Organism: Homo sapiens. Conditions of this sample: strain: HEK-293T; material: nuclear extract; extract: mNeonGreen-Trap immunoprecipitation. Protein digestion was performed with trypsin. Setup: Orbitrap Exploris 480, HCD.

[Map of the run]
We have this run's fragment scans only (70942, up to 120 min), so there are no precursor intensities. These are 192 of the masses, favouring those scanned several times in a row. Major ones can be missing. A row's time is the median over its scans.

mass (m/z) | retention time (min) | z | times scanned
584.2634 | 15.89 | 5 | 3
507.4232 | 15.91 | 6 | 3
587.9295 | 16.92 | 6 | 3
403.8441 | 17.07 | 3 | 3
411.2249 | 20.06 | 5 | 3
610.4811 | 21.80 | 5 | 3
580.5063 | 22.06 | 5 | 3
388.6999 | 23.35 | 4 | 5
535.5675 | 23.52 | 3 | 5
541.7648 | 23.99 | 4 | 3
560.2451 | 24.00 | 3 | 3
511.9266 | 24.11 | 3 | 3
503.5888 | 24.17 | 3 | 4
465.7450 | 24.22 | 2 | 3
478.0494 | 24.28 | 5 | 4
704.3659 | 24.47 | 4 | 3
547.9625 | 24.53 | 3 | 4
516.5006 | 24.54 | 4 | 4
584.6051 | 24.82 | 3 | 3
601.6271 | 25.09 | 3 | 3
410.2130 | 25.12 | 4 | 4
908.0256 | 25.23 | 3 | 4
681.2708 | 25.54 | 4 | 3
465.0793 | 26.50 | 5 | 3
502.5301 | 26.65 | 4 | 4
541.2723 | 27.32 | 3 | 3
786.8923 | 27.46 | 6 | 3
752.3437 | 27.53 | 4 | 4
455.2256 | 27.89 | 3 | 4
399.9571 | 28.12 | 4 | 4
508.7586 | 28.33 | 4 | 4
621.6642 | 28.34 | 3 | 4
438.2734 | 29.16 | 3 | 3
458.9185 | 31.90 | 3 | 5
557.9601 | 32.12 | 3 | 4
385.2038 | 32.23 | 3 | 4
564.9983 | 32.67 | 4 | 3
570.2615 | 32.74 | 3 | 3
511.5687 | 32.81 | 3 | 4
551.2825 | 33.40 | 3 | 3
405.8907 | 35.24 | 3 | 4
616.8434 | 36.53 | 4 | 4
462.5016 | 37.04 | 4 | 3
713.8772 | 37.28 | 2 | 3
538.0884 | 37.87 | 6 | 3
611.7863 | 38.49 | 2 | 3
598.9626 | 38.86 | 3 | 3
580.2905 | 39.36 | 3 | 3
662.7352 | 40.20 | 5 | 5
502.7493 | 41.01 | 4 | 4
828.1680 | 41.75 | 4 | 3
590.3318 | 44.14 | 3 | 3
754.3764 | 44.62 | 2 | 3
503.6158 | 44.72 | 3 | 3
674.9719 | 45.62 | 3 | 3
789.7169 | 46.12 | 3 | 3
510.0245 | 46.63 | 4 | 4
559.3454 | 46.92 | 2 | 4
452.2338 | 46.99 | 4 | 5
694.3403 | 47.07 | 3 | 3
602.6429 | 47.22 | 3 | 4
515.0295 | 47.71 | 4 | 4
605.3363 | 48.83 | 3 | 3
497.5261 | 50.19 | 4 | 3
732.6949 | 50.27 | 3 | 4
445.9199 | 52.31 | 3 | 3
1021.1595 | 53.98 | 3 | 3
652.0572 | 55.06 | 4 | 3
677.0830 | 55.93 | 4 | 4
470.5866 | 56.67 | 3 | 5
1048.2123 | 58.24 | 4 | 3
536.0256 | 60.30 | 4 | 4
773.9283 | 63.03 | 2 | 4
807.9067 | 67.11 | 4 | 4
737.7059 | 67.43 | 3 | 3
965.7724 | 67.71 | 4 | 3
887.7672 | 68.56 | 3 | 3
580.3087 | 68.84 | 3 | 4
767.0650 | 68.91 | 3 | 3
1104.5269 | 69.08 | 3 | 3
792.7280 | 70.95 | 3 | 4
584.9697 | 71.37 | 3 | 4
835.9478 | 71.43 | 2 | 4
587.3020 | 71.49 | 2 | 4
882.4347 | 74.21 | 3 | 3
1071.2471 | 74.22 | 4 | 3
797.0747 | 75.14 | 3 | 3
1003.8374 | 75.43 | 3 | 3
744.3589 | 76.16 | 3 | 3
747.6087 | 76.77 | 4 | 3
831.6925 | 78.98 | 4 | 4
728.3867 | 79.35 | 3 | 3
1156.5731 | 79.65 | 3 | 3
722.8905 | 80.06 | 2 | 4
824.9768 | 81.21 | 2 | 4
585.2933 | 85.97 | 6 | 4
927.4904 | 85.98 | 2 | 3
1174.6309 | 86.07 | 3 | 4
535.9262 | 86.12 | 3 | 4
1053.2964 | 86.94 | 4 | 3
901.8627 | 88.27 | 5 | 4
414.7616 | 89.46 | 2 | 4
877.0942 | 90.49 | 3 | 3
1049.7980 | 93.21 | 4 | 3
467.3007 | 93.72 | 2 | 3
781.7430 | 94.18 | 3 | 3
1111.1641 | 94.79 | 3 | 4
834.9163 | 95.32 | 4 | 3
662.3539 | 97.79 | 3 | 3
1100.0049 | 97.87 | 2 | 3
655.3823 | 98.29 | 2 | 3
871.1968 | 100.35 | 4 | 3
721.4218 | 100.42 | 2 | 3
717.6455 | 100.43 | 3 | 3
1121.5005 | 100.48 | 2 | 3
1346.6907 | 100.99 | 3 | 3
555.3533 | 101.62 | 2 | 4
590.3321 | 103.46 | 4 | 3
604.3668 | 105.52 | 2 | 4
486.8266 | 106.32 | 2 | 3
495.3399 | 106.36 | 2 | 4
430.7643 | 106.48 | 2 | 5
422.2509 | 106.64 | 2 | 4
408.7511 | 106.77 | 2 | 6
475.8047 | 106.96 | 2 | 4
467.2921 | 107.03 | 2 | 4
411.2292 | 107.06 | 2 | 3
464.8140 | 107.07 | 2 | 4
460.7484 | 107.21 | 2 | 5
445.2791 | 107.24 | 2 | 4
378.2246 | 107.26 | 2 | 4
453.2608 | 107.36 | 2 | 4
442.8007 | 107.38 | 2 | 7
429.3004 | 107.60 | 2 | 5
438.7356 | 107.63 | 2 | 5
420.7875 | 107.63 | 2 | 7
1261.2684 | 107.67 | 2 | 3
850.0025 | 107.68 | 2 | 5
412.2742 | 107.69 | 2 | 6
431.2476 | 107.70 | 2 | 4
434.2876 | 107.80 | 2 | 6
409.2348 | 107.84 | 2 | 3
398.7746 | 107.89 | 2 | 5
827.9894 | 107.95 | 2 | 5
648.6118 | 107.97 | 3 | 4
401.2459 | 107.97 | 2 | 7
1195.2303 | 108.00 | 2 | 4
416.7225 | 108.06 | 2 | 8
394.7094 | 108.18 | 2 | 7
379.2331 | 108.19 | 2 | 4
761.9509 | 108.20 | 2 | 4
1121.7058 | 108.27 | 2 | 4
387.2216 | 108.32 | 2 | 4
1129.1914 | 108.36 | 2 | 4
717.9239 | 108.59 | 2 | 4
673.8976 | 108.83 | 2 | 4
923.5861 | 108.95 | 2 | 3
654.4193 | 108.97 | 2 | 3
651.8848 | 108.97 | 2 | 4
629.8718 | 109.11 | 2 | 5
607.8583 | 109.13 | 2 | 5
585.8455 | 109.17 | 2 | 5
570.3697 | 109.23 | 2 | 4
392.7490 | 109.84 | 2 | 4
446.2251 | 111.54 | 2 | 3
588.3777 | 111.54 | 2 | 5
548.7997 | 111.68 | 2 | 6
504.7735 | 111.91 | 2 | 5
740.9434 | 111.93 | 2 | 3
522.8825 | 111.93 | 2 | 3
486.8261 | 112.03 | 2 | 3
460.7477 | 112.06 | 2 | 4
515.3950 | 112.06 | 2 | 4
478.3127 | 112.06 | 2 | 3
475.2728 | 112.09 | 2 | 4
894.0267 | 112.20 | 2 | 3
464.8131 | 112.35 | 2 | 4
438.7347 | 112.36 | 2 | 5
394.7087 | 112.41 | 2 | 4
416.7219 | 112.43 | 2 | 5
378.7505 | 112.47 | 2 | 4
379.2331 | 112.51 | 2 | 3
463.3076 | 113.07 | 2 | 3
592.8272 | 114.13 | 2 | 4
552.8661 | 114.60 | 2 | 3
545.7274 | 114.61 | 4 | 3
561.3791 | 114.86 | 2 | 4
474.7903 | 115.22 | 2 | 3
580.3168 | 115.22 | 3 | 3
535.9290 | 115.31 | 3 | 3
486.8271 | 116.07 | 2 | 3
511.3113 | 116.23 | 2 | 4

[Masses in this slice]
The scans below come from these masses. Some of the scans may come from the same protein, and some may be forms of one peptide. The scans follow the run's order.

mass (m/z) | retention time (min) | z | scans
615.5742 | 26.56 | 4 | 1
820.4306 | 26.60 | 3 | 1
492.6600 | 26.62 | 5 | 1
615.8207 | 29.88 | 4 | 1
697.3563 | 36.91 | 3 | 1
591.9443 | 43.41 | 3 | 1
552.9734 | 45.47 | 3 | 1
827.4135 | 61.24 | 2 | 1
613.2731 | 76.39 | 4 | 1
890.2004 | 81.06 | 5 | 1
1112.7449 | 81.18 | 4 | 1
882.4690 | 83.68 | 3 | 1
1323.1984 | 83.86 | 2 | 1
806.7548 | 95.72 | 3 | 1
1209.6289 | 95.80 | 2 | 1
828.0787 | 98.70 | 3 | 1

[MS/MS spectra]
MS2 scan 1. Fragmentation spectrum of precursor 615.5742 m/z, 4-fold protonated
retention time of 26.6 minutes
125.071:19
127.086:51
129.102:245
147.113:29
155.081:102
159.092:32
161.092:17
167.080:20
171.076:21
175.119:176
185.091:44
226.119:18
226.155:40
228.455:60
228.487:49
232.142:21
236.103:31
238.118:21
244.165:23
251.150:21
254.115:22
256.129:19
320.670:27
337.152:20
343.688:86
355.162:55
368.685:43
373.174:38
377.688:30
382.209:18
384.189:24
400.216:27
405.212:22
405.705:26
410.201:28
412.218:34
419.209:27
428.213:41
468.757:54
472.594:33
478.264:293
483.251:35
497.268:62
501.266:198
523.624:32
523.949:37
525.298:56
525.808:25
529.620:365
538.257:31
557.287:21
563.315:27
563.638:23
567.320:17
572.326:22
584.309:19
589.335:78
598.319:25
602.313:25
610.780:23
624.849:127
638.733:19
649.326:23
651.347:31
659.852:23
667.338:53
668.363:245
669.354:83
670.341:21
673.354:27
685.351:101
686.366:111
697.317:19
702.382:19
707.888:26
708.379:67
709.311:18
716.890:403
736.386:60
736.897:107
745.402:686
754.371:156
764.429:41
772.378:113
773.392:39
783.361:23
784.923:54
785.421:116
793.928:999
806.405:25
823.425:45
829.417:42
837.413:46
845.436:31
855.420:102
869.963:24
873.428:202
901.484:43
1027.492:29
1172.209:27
Plausible peptides:
  KPSSTPSSTPGPSAQIIHPSNGRR - 99%
Assigned peaks: {"y1+": 175.119, "y6+": 686.366, "y6++": 343.688, "y7+": 823.425, "y7++": 412.218, "y8++": 468.757, "y9++": 525.298, "y10++": 589.335, "y11++": 624.849, "y12++": 668.363, "y13++": 716.890, "y13+++": 478.264, "y14++": 745.402, "y14+++": 497.268, "y15++": 793.928, "y15+++": 529.620, "b2+": 226.155, "b4+": 400.216, "b5+": 501.266, "b6+": 598.319, "b7+": 685.351, "b8+": 772.378, "b9+": 873.428, "b11+": 1027.492, "y7-NH3+": 806.405, "y12-NH3++": 659.852, "y13-H2O++": 707.888, "y13-NH3++": 708.379, "y14-H2O++": 736.386, "y14-NH3++": 736.897, "y15-H2O++": 784.923, "y15-NH3++": 785.421, "b4-H2O+": 382.209, "b5-H2O+": 483.251, "b7-H2O+": 667.338, "b8-H2O+": 754.371, "b8-H2O++": 377.688, "b9-H2O+": 855.420, "b9-H2O++": 428.213, "a9+": 845.436, "internal PG-CO": 127.086, "internal PG": 155.081, "internal PS-H2O": 167.080, "internal PS": 185.091, "internal TPG-H2O": 238.118, "internal IH": 251.150, "internal TPG": 256.129, "internal PSST": 373.174, "internal PSAQ": 384.189, "internal PGPSA": 410.201, "internal PGPSAQ": 538.257}

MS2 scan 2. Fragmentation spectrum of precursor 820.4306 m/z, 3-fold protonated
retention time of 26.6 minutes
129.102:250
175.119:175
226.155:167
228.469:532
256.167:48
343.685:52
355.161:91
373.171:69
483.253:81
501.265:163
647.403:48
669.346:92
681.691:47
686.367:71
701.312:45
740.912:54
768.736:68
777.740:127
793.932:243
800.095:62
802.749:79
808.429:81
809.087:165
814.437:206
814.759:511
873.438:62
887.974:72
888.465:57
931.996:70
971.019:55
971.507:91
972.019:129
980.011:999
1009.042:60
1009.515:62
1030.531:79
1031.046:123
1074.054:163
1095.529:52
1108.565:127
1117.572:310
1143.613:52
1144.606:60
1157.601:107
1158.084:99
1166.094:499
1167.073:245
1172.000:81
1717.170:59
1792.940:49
Same neutral mass as scan 1, at another charge and at about the same time. The peaks in common include that scan's b2+, b5+, b9+, y1+, y6+, y6++ and y15++.
Plausible peptides:
  KPSSTPSSTPGPSAQIIHPSNGRR - 90%
Assigned peaks: {"y1+": 175.119, "y6+": 686.367, "y6++": 343.685, "y15++": 793.932, "y17++": 887.974, "y19++": 980.011, "y20++": 1030.531, "y21++": 1074.054, "y22++": 1117.572, "y23++": 1166.094, "b2+": 226.155, "b5+": 501.265, "b9+": 873.438, "y6-NH3+": 669.346, "y19-H2O++": 971.019, "y19-NH3++": 971.507, "y22-H2O++": 1108.565, "y23-NH3++": 1157.601, "b5-H2O+": 483.253, "precursor-H2O+++": 814.437, "precursor-NH3+++": 814.759, "internal PSST": 373.171}

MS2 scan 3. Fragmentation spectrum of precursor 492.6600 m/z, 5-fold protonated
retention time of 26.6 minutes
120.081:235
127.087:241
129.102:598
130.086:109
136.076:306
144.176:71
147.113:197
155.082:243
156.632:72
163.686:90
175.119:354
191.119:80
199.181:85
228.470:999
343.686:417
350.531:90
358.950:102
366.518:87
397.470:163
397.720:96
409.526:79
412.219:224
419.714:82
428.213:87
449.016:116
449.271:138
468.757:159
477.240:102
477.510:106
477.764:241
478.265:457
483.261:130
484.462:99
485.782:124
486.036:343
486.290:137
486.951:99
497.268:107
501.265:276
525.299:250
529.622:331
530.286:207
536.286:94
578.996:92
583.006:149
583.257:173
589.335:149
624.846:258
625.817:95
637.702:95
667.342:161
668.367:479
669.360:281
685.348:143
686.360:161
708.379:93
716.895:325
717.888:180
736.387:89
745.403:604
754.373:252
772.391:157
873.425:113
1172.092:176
The same neutral mass as scan 1, at another charge and at about the same time. Recurring here: that scan's y10++, y11++, y12++, y13++, y13+++, y14++, y14+++ and y15+++.
Plausible peptides:
  KPSSTPSSTPGPSAQIIHPSNGRR - 99%
Assigned peaks: {"y1+": 175.119, "y3+++": 130.086, "y6+": 686.360, "y6++": 343.686, "y7++": 412.219, "y8++": 468.757, "y9++": 525.299, "y9+++": 350.531, "y10++": 589.335, "y11++": 624.846, "y12++": 668.367, "y13++": 716.895, "y13+++": 478.265, "y14++": 745.403, "y14+++": 497.268, "y15+++": 529.622, "b5+": 501.265, "b7+": 685.348, "b8+": 772.391, "b9+": 873.425, "y13-NH3++": 708.379, "y14-H2O++": 736.387, "b5-H2O+": 483.261, "b7-H2O+": 667.342, "b8-H2O+": 754.373, "b9-H2O++": 428.213, "b10-NH3++": 477.240, "internal PG-CO": 127.087, "internal PG": 155.082}

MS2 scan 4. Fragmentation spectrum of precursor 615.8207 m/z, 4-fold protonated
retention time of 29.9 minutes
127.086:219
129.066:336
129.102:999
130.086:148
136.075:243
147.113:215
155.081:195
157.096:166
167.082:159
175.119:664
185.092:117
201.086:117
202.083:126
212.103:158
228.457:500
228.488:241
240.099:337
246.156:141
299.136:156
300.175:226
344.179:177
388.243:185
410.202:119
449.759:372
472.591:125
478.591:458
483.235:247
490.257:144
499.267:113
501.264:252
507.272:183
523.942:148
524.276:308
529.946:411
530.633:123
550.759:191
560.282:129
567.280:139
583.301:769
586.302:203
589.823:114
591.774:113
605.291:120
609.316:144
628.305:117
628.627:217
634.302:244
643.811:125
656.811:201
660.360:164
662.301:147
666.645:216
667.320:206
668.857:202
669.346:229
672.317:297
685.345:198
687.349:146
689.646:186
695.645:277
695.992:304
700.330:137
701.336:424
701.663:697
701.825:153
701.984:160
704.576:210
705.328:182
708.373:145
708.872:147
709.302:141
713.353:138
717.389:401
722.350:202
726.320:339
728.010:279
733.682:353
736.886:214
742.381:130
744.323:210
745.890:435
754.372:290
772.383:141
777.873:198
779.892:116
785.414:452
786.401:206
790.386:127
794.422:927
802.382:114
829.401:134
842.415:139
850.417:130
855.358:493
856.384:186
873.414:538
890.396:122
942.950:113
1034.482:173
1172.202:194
Compared with scan 2, the neutral mass is about 0.98 Da heavier. Shared peaks include scan 2's b5+ and y1+. Shifted by that mass, divided by the ion's charge: that scan's y6+ to 687.349, y6++ to 344.179, y15++ to 794.422.
Plausible peptides:
  KPSSTPSSTPGPSAQIIHPSN(+0.98)GRR - 95%
Assigned peaks: {"y1+": 175.119, "y3+": 388.243, "y3+++": 130.086, "y6+": 687.349, "y6++": 344.179, "y10++": 589.823, "y12++": 668.857, "y13++": 717.389, "y13+++": 478.591, "y14++": 745.890, "y15++": 794.422, "y15+++": 529.946, "b3++": 157.096, "b5+": 501.264, "b7+": 685.345, "b8+": 772.383, "b9+": 873.414, "y6-H2O+": 669.346, "y13-H2O++": 708.373, "y13-NH3++": 708.872, "y14-H2O++": 736.886, "y15-H2O++": 785.414, "b8-H2O+": 754.372, "internal PGPSA": 410.202}

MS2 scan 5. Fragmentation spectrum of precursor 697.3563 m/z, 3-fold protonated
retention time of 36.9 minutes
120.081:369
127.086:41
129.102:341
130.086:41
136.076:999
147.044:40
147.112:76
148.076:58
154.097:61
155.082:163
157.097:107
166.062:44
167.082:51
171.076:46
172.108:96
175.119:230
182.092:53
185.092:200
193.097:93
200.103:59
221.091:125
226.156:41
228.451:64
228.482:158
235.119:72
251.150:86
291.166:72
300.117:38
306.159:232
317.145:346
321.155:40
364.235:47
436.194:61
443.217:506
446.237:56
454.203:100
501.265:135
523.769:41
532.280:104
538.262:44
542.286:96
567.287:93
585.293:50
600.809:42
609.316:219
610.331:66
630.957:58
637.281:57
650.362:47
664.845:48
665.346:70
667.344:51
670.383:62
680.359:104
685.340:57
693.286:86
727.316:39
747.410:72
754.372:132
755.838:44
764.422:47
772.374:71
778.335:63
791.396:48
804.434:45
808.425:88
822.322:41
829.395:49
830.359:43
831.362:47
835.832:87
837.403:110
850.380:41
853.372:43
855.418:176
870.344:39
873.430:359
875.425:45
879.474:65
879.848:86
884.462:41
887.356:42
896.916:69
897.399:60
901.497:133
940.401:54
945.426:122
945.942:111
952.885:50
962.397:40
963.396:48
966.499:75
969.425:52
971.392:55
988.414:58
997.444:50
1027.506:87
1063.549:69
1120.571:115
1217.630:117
Compared with scan 3, this peptide measures about 369.22 Da lighter. The peaks in common include scan 3's b5+, b7+, b8+ and b9+. Moved by the same mass, divided by the ion's charge: scan 3's y6+ to 317.145 (y3+ here), y13++ to 532.280 (y10++ here).
Plausible peptides:
  KPSSTPSSTPGPSAQIIHPSN - 99%
Assigned peaks: {"y3+": 317.145, "y4+": 454.203, "y5+": 567.287, "y7+": 808.425, "y8+": 879.474, "y9+": 966.499, "y10+": 1063.549, "y10++": 532.280, "y11+": 1120.571, "y12+": 1217.630, "y12++": 609.316, "b2+": 226.156, "b3++": 157.097, "b5+": 501.265, "b7+": 685.340, "b8+": 772.374, "b9+": 873.430, "b11+": 1027.506, "y3-NH3+": 300.117, "y4-H2O+": 436.194, "y7-NH3+": 791.396, "y10-NH3++": 523.769, "y12-NH3++": 600.809, "y17-NH3++": 837.403, "b7-H2O+": 667.344, "b8-H2O+": 754.372, "b9-H2O+": 855.418, "internal IIH": 364.235, "internal PGPSAQ": 538.262}

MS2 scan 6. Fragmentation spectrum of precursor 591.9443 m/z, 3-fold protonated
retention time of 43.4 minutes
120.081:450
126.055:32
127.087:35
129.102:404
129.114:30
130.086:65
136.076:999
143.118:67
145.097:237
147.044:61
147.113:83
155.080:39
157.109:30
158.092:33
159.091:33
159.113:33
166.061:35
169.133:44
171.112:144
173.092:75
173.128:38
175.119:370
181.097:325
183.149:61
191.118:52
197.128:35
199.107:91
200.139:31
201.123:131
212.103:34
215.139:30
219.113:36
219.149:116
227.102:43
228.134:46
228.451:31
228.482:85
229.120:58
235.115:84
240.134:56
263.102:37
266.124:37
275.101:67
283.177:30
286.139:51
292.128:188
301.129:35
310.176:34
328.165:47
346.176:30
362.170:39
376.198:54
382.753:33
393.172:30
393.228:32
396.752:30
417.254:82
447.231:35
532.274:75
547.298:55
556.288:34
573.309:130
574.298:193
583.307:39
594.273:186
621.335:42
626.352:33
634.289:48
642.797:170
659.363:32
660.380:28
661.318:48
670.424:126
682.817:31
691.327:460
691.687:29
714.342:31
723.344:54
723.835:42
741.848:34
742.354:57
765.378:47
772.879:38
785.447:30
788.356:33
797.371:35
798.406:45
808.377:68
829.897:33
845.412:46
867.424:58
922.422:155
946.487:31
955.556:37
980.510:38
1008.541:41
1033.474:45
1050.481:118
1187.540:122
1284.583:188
Plausible peptides:
  YQTPPHQNFEDLER - 99%
Assigned peaks: {"y1+": 175.119, "y4+": 532.274, "y5+": 661.318, "y6+": 808.377, "y7+": 922.422, "y8+": 1050.481, "y9+": 1187.540, "y9++": 594.273, "y10+": 1284.583, "y10++": 642.797, "y11++": 691.327, "y12++": 741.848, "b2+": 292.128, "b3+": 393.172, "y1-H2O+": 157.109, "y1-NH3+": 158.092, "y10-NH3++": 634.289, "y11-NH3++": 682.817, "y13-NH3++": 797.371, "b2-NH3+": 275.101, "internal TP-CO": 171.112, "internal TP-H2O": 181.097, "internal TP": 199.107, "internal DL-CO": 201.123, "internal DL": 229.120, "internal HQ": 266.124, "imm(F)": 120.081, "imm(R)": 129.114, "imm(Y)": 136.076, "y12++ isotope": 742.354}

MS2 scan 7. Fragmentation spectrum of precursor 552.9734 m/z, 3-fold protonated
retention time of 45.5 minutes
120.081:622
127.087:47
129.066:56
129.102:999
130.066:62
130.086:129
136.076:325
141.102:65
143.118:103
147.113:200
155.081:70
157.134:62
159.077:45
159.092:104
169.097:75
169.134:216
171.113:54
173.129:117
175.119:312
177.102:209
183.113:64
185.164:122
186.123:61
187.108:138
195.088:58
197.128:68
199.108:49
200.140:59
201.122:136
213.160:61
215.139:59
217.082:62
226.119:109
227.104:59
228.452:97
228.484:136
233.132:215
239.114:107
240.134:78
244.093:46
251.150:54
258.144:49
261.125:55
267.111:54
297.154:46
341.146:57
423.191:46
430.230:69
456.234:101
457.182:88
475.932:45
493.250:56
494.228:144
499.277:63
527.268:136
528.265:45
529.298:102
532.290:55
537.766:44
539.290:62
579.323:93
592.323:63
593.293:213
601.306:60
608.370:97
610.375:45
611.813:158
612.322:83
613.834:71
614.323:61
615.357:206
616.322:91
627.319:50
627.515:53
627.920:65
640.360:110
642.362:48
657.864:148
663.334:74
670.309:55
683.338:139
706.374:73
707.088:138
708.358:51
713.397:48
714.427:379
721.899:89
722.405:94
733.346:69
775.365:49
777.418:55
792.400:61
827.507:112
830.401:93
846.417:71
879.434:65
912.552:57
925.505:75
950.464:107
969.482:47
Plausible peptides:
  DVKPENFLVGRPGTK - 99%
Assigned peaks: {"y1+": 147.113, "y6+": 615.357, "y7+": 714.427, "y8+": 827.507, "y12++": 657.864, "y13++": 721.899, "b6+": 683.338, "b7+": 830.401, "y1-H2O+": 129.102, "y1-NH3+": 130.086, "y13-NH3++": 713.397, "a2+": 187.108, "internal PEN": 341.146, "imm(F)": 120.081, "y13++ isotope": 722.405}

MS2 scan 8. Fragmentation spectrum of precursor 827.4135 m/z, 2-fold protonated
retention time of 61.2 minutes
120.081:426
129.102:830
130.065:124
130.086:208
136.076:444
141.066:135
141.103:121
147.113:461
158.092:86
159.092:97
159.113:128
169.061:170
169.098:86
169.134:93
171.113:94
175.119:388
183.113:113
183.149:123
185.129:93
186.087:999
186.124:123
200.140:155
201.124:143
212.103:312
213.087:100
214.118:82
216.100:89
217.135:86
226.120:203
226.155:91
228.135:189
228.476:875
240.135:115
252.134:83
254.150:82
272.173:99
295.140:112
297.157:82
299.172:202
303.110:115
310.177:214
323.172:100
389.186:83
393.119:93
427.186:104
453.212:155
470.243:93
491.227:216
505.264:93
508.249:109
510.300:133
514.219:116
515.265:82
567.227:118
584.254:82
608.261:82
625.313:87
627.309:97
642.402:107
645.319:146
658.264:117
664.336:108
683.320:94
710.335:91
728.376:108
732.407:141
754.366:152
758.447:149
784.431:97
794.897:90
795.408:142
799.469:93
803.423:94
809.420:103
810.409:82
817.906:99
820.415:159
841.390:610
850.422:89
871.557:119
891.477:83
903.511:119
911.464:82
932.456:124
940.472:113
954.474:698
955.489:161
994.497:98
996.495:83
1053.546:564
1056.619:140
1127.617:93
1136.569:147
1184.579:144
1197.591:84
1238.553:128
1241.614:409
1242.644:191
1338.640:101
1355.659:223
Plausible peptides:
  ANLNGMVISEDTVYK - 99%
Assigned peaks: {"y1+": 147.113, "y2+": 310.177, "y4+": 510.300, "y5+": 625.313, "y6+": 754.366, "y7+": 841.390, "y8+": 954.474, "y9+": 1053.546, "y10+": 1184.579, "y11+": 1241.614, "y12+": 1355.659, "b2+": 186.087, "b3+": 299.172, "b5+": 470.243, "y1-H2O+": 129.102, "y1-NH3+": 130.086, "y12-NH3+": 1338.640, "b2-NH3+": 169.061, "b5-NH3+": 453.212, "b6-NH3+": 584.254, "b7-NH3+": 683.320, "b8-H2O+": 795.408, "a2+": 158.092, "internal NGM": 303.110, "imm(Y)": 136.076}

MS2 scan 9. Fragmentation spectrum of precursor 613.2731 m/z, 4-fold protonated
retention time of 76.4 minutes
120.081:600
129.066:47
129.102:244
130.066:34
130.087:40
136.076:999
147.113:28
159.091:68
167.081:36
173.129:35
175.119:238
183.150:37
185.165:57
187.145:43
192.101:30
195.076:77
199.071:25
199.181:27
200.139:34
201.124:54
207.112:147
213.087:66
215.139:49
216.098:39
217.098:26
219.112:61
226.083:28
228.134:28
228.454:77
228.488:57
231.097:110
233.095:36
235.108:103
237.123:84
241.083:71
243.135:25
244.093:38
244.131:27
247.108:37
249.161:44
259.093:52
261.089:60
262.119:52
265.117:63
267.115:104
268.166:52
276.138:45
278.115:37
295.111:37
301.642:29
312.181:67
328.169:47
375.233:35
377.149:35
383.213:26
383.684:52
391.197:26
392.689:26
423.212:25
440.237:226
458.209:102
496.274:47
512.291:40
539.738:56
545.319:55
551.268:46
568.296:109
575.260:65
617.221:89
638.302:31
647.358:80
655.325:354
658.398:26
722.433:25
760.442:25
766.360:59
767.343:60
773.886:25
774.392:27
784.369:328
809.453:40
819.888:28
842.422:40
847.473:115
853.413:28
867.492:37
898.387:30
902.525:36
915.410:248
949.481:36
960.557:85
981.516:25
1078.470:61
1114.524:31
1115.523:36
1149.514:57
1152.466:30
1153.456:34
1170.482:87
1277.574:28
Plausible peptides:
  EEFNDFDKYIAYMESQGAHR - 99%
Assigned peaks: {"y1+": 175.119, "y2+": 312.181, "y3+": 383.213, "y4+": 440.237, "y5+": 568.296, "y6+": 655.325, "y6++": 328.169, "y6+++": 219.112, "y7+": 784.369, "y7++": 392.689, "y8+": 915.410, "y8++": 458.209, "y9+": 1078.470, "y9++": 539.738, "y10+": 1149.514, "y10++": 575.260, "b2+": 259.093, "b14++": 898.387, "y4-NH3+": 423.212, "y5-NH3+": 551.268, "y5-NH3++": 276.138, "y6-NH3+": 638.302, "y7-H2O+": 766.360, "y7-NH3+": 767.343, "y7-H2O++": 383.684, "b2-H2O+": 241.083, "b5-H2O+": 617.221, "b9-H2O+": 1170.482, "a2+": 231.097, "internal GA": 129.066, "internal AY-CO": 207.112, "internal SQ": 216.098, "internal ME-CO": 233.095, "internal AY": 235.108, "internal DK": 244.131, "internal ME": 261.089, "internal FN": 262.119, "internal YM-CO": 267.115, "internal YM": 295.111, "internal FND": 377.149, "internal FDK": 391.197, "imm(F)": 120.081, "imm(Y)": 136.076}
Likely also present: QDIVLTTYNILTHDYGTKGDSPLHSIR, charge 5, m/z 612.32; its peaks: b2+ 244.093, y3+ 375.233, y4+ 512.291, y6+ 722.433, y9+ 981.516

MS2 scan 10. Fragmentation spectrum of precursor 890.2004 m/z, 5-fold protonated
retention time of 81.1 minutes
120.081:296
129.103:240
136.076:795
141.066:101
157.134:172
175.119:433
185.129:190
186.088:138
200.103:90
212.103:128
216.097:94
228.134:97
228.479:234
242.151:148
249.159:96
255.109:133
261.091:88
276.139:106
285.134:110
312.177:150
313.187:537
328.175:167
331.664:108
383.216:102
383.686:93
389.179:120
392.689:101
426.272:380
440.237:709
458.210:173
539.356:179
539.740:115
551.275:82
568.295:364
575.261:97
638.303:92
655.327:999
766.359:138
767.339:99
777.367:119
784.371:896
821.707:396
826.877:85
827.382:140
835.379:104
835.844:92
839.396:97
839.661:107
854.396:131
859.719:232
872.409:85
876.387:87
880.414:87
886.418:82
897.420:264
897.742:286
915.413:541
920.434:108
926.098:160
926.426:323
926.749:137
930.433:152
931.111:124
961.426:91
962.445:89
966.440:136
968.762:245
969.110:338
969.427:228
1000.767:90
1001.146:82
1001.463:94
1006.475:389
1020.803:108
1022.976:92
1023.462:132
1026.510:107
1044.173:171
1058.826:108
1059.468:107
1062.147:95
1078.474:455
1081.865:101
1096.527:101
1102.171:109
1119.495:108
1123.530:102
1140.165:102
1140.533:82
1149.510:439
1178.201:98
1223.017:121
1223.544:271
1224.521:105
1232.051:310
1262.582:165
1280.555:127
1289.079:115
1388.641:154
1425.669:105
Against scan 9, the neutral mass is about 1996.90 Da heavier. Recurring here: scan 9's y7+, y7++, y8+, y8++, y9+, y9++, y10+ and y10++.
Plausible peptides:
  ANCAQNPNCNIMIFHPTKEEFNDFDKYIAYMESQGAHR - 90%
Assigned peaks: {"y1+": 175.119, "y2+": 312.177, "y3+": 383.216, "y4+": 440.237, "y5+": 568.295, "y6+": 655.327, "y7+": 784.371, "y7++": 392.689, "y8+": 915.413, "y8++": 458.210, "y9+": 1078.474, "y9++": 539.740, "y10+": 1149.510, "y10++": 575.261, "y12+": 1425.669, "y23++": 1388.641, "y23+++": 926.098, "y25+++": 1020.803, "y27+++": 1102.171, "b2+": 186.088, "b30+++": 1178.201, "y5-NH3+": 551.275, "y5-NH3++": 276.139, "y6-NH3+": 638.303, "y7-H2O+": 766.359, "y7-NH3+": 767.339, "y7-H2O++": 383.686, "b20-H2O++": 1119.495, "internal IA-CO": 157.134, "internal IA": 185.129, "internal AQ": 200.103, "internal NP": 212.103, "internal SQ": 216.097, "internal NI": 228.134, "internal ME": 261.091, "internal FH": 285.134, "imm(F)": 120.081, "imm(Y)": 136.076, "y23+++ isotope": 926.426}

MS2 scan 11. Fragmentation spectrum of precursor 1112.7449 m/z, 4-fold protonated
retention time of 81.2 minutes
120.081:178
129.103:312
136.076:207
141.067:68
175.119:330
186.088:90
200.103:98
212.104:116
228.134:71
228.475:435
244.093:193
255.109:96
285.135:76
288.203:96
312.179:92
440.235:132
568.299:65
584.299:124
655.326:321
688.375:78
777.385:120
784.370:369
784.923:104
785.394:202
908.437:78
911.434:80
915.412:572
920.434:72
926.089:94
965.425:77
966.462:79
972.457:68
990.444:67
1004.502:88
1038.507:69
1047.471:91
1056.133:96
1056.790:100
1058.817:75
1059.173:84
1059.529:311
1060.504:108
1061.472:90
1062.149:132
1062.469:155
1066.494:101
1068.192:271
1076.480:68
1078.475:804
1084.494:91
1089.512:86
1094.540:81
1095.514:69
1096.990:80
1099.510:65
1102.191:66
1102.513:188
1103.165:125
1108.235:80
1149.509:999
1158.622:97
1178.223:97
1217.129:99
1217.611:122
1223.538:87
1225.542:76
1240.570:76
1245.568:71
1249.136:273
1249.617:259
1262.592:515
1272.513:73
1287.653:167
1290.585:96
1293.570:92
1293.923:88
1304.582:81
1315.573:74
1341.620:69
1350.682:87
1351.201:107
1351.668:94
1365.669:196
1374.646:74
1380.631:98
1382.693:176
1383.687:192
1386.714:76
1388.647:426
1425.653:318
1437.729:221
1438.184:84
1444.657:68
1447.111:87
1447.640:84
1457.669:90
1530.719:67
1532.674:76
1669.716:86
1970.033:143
Plausible peptides:
  ANCAQNPNCN(+0.98)IMIFHPTKEEFNDFDKYIAYMESQGAHR - 25%
  ANCAQN(+0.98)PNCNIMIFHPTKEEFNDFDKYIAYMESQGAHR - 25%
  ANCAQNPN(+0.98)CNIMIFHPTKEEFNDFDKYIAYMESQGAHR - 25%
  ANCAQ(+0.98)NPNCNIMIFHPTKEEFNDFDKYIAYMESQGAHR - 5%
Assigned peaks for the first candidate: {"y1+": 175.119, "y2+": 312.179, "y4+": 440.235, "y5+": 568.299, "y6+": 655.326, "y7+": 784.370, "y8+": 915.412, "y9+": 1078.475, "y10+": 1149.509, "y11+": 1262.592, "y12+": 1425.653, "y13++": 777.385, "y15++": 908.437, "y20++": 1225.542, "y23++": 1388.647, "y23+++": 926.089, "y25++": 1530.719, "y27+++": 1102.191, "y29+++": 1178.223, "b2+": 186.088, "y11-NH3+": 1245.568, "precursor-H2O++++": 1108.235, "internal AQ": 200.103, "internal NP": 212.104, "internal FH": 285.135, "imm(F)": 120.081, "imm(Y)": 136.076}

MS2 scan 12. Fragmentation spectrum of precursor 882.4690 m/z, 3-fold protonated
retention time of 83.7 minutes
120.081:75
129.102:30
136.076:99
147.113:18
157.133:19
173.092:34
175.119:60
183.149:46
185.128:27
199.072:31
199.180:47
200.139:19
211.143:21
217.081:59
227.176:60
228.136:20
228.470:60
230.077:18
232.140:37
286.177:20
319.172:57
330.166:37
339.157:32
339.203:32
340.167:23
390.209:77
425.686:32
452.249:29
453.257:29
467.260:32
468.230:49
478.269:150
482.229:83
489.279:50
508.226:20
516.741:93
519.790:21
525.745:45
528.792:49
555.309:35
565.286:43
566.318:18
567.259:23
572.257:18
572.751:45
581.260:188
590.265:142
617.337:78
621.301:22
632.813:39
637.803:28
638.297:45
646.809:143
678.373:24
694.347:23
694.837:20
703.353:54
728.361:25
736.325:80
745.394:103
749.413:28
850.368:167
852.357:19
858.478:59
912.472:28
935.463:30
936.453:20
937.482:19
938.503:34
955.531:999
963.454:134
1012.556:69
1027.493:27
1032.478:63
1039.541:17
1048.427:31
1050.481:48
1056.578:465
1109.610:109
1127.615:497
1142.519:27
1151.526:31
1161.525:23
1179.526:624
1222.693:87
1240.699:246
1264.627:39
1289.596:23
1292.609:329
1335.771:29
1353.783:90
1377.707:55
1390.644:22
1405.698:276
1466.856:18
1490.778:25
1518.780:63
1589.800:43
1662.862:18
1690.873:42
Plausible peptides:
  ARETYDNISEILIATPLQQVASGR - 99%
Assigned peaks: {"y1+": 175.119, "y2+": 232.140, "y3+": 319.172, "y4+": 390.209, "y5+": 489.279, "y6+": 617.337, "y7+": 745.394, "y8+": 858.478, "y9+": 955.531, "y9++": 478.269, "y10+": 1056.578, "y10++": 528.792, "y11+": 1127.615, "y12+": 1240.699, "y13+": 1353.783, "y14+": 1466.856, "b5+": 621.301, "b6+": 736.325, "b7+": 850.368, "b7++": 425.686, "b8+": 963.454, "b8++": 482.229, "b9+": 1050.481, "b9++": 525.745, "b10+": 1179.526, "b10++": 590.265, "b11+": 1292.609, "b11++": 646.809, "b12+": 1405.698, "b12++": 703.353, "b13+": 1518.780, "b15+": 1690.873, "y7-NH3+": 728.361, "y9-NH3+": 938.503, "y10-H2O++": 519.790, "y11-H2O+": 1109.610, "y11-H2O++": 555.309, "y12-H2O+": 1222.693, "y13-H2O+": 1335.771, "b9-H2O+": 1032.478, "b9-H2O++": 516.741, "b10-H2O+": 1161.525, "b10-H2O++": 581.260, "b11-H2O++": 637.803, "b11-NH3++": 638.297, "b12-H2O++": 694.347, "b12-NH3++": 694.837, "a8+": 935.463, "a10+": 1151.526, "a12+": 1377.707, "a13+": 1490.778, "a15+": 1662.862, "internal IA-CO": 157.133, "internal AT": 173.092, "internal PL-CO": 183.149, "internal IA": 185.128, "internal SE-H2O": 199.072, "internal IL-CO": 199.180, "internal NI-CO": 200.139, "internal PL": 211.143, "internal SE": 217.081, "internal IL": 227.176, "internal NI": 228.136, "internal DN": 230.077, "internal IAT": 286.177, "internal ISE": 330.166, "internal PLQ": 339.203, "internal PLQQ": 467.260, "imm(Y)": 136.076}

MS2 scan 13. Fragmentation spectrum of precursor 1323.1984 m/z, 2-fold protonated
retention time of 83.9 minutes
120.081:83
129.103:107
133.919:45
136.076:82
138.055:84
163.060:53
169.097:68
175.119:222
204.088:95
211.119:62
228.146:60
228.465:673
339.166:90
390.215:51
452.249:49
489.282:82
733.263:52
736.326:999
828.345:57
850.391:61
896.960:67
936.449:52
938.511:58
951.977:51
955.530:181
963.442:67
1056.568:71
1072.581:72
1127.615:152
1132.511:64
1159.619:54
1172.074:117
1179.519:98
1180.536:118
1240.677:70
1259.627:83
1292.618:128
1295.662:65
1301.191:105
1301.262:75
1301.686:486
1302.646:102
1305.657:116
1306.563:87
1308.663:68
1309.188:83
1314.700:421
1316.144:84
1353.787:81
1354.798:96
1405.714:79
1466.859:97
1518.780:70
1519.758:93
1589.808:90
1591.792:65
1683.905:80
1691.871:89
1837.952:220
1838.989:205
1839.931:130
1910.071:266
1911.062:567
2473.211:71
Same neutral mass as scan 12, at another charge and at about the same time. The peaks in common include that scan's y4+, y5+, y9+, y10+, y11+, y12+, y13+ and y14+.
Plausible peptides:
  ARETYDNISEILIATPLQQVASGR - 99%
Assigned peaks: {"y1+": 175.119, "y4+": 390.215, "y5+": 489.282, "y9+": 955.530, "y10+": 1056.568, "y11+": 1127.615, "y12+": 1240.677, "y13+": 1353.787, "y14+": 1466.859, "y18+": 1910.071, "b2+": 228.146, "b6+": 736.326, "b8+": 963.442, "b10+": 1179.519, "b11+": 1292.618, "b12+": 1405.714, "b13+": 1518.780, "b14+": 1589.808, "y9-NH3+": 938.511, "b2-NH3+": 211.119, "precursor-NH3++": 1314.700, "imm(Y)": 136.076, "y13+ isotope": 1354.798, "y18+ isotope": 1911.062}

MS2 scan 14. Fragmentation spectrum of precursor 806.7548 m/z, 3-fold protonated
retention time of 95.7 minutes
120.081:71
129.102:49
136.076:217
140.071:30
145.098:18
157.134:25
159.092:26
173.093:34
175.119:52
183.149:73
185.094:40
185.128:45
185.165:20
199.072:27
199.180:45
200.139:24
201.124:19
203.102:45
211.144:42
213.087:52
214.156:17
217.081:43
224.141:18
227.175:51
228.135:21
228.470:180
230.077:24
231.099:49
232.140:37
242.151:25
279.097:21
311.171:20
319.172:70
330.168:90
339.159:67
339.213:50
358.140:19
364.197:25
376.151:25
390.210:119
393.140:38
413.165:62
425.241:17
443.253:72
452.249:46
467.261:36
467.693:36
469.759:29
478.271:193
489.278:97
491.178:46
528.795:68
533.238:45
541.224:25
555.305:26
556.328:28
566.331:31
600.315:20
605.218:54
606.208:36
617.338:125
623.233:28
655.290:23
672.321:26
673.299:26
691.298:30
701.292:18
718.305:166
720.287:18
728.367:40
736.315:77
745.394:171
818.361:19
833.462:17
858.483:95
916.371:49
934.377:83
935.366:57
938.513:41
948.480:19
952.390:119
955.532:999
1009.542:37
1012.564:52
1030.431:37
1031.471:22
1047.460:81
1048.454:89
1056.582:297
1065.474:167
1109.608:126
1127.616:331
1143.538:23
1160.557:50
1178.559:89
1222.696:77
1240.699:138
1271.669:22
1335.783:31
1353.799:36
Against scan 13, the neutral mass is about 227.14 Da lighter. Recurring here: scan 13's y1+, y4+, y5+, y9+, y10+, y11+, y12+ and y13+. Shifted by that mass: that scan's b8+ to 736.315 (b6+ here), b10+ to 952.390 (b8+ here), b11+ to 1065.474 (b9+ here), b12+ to 1178.559 (b10+ here).
Plausible peptides:
  ETYDNISEILIATPLQQVASGR - 99%
Assigned peaks: {"y1+": 175.119, "y2+": 232.140, "y3+": 319.172, "y4+": 390.210, "y5+": 489.278, "y6+": 617.338, "y7+": 745.394, "y8+": 858.483, "y9+": 955.532, "y9++": 478.271, "y10+": 1056.582, "y10++": 528.795, "y11+": 1127.616, "y12+": 1240.699, "y13+": 1353.799, "b2+": 231.099, "b5+": 623.233, "b6+": 736.315, "b8+": 952.390, "b9+": 1065.474, "b10+": 1178.559, "y6-NH3+": 600.315, "y7-NH3+": 728.367, "y7-H2O++": 364.197, "y9-NH3+": 938.513, "y9-NH3++": 469.759, "y11-H2O+": 1109.608, "y11-H2O++": 555.305, "y12-H2O+": 1222.696, "y13-H2O+": 1335.783, "y16-NH3++": 833.462, "b2-H2O+": 213.087, "b3-H2O+": 376.151, "b4-H2O+": 491.178, "b5-H2O+": 605.218, "b5-NH3+": 606.208, "b6-H2O+": 718.305, "b8-H2O+": 934.377, "b8-NH3+": 935.366, "b9-H2O+": 1047.460, "b9-NH3+": 1048.454, "b10-H2O+": 1160.557, "a2+": 203.102, "internal AT-CO": 145.098, "internal IA-CO": 157.134, "internal AT": 173.093, "internal PL-CO": 183.149, "internal IA": 185.128, "internal SE-H2O": 199.072, "internal IL-CO": 199.180, "internal NI-CO": 200.139, "internal IS": 201.124, "internal PL": 211.144, "internal LQ-CO": 214.156, "internal SE": 217.081, "internal IL": 227.175, "internal NI": 228.135, "internal DN": 230.077, "internal LQ": 242.151, "internal YD": 279.097, "internal ISE": 330.168, "internal YDN": 393.140, "internal ISEI": 443.253, "internal PLQQ": 467.261, "internal PLQQV": 566.331, "imm(Y)": 136.076}

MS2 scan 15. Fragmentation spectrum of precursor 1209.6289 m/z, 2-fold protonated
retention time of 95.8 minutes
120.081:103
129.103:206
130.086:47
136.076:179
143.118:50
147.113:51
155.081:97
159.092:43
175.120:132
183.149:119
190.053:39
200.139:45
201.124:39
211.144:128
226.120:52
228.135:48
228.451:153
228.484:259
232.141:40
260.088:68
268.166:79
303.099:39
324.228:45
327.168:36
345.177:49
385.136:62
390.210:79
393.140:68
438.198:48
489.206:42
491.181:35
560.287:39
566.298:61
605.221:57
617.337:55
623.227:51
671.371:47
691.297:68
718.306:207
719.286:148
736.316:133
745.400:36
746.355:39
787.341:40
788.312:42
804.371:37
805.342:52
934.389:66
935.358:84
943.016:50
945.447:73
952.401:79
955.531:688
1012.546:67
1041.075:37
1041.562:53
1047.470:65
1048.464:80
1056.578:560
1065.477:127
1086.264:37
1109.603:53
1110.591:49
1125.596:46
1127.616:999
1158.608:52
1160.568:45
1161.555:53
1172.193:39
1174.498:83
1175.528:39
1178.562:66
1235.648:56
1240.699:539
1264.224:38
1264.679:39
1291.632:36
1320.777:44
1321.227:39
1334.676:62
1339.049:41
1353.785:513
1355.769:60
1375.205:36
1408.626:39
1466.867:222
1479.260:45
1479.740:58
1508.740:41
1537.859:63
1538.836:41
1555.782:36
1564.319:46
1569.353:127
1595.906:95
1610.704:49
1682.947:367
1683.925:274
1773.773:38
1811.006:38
Same neutral mass as scan 14, at another charge and at about the same time. Recurring here: that scan's y4+, y6+, y7+, y9+, y10+, y11+, y12+ and y13+.
Plausible peptides:
  ETYDNISEILIATPLQQVASGR - 99%
Assigned peaks: {"y1+": 175.120, "y2+": 232.141, "y4+": 390.210, "y6+": 617.337, "y7+": 745.400, "y9+": 955.531, "y10+": 1056.578, "y11+": 1127.616, "y12+": 1240.699, "y13+": 1353.785, "y14+": 1466.867, "y15+": 1595.906, "y16+": 1682.947, "b5+": 623.227, "b6+": 736.316, "b9+": 1065.477, "b10+": 1178.562, "b11+": 1291.632, "y11-H2O+": 1109.603, "y11-NH3+": 1110.591, "b4-H2O+": 491.181, "b5-H2O+": 605.221, "b6-H2O+": 718.306, "b6-NH3+": 719.286, "b7-H2O+": 805.342, "b8-H2O+": 934.389, "b8-NH3+": 935.358, "b9-H2O+": 1047.470, "internal PL-CO": 183.149, "internal NI-CO": 200.139, "internal IS": 201.124, "internal PL": 211.144, "internal NI": 228.135, "internal YDN": 393.140, "imm(Y)": 136.076}

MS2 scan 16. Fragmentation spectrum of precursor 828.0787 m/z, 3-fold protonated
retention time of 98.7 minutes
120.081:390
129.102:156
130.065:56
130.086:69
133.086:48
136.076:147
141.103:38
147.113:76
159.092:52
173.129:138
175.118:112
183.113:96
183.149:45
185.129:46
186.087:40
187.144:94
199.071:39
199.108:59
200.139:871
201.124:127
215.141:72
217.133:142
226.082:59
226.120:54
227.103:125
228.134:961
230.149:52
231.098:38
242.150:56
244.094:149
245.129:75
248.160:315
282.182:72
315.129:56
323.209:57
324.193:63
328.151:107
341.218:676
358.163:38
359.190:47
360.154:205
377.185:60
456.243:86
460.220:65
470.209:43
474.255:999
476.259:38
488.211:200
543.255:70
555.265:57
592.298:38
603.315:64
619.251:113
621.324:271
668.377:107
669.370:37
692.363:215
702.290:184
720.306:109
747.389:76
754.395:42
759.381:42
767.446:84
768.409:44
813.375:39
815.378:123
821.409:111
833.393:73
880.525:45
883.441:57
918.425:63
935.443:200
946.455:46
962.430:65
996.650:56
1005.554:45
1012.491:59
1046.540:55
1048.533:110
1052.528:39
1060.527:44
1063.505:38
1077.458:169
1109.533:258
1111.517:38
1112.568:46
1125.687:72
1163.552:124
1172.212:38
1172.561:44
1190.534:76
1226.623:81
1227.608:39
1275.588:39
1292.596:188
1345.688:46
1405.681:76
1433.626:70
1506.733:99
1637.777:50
Plausible peptides:
  RATPIEVLCENFPEEMATYLR - 90%
Assigned peaks: {"y1+": 175.118, "y6+": 754.395, "y7+": 883.441, "y8+": 1012.491, "y9+": 1109.533, "y9++": 555.265, "y20++": 1163.552, "b6+": 668.377, "b7+": 767.446, "b8+": 880.525, "b10+": 1112.568, "b11+": 1226.623, "imm(F)": 120.081, "imm(Y)": 136.076}

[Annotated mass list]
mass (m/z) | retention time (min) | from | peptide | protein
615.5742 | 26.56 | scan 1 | KPSSTPSSTPGPSAQIIHPSNGRR | KDM4D
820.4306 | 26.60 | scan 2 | KPSSTPSSTPGPSAQIIHPSNGRR | KDM4D
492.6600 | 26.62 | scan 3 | KPSSTPSSTPGPSAQIIHPSNGRR | KDM4D
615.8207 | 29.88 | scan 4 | KPSSTPSSTPGPSAQIIHPSN(+0.98)GRR | KDM4D
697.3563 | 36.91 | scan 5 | KPSSTPSSTPGPSAQIIHPSN | KDM4D
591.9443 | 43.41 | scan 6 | YQTPPHQNFEDLER | KDM4D
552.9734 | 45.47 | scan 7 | DVKPENFLVGRPGTK | CSNK1G2
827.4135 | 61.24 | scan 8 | ANLNGMVISEDTVYK | WDR76
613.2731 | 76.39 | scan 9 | EEFNDFDKYIAYMESQGAHR | KDM4D
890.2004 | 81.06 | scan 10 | ANCAQNPNCNIMIFHPTKEEFNDFDKYIAYMESQGAHR | KDM4D
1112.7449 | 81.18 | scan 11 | ANCAQNPNCN(+0.98)IMIFHPTKEEFNDFDKYIAYMESQGAHR (only a guess) | KDM4D, if the peptide is right
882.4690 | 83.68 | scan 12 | ARETYDNISEILIATPLQQVASGR | KDM4D
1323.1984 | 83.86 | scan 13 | ARETYDNISEILIATPLQQVASGR | KDM4D
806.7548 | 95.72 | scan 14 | ETYDNISEILIATPLQQVASGR | KDM4D
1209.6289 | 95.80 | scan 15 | ETYDNISEILIATPLQQVASGR | KDM4D
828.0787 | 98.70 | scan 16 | RATPIEVLCENFPEEMATYLR | CSNK1G2 (or a close relative)

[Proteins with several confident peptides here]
- Scans 1, 2, 3, 4, 5, 6, 9, 10, 12, 13, 14 and 15: 7 peptides of Lysine-specific demethylase 4D (KDM4D, Q6B0I6). These scans cover residues 8-45, 59-82, 110-123 and 428-451 of its 523 residues. Scan 11 may belong here too.
- Scans 7 and 16: 2 peptides of Casein kinase I isoform gamma-2 (CSNK1G2, P78368). These scans cover residues 165-179 and 272-292 of its 415 residues. 1 of the peptides could also come from a close relative.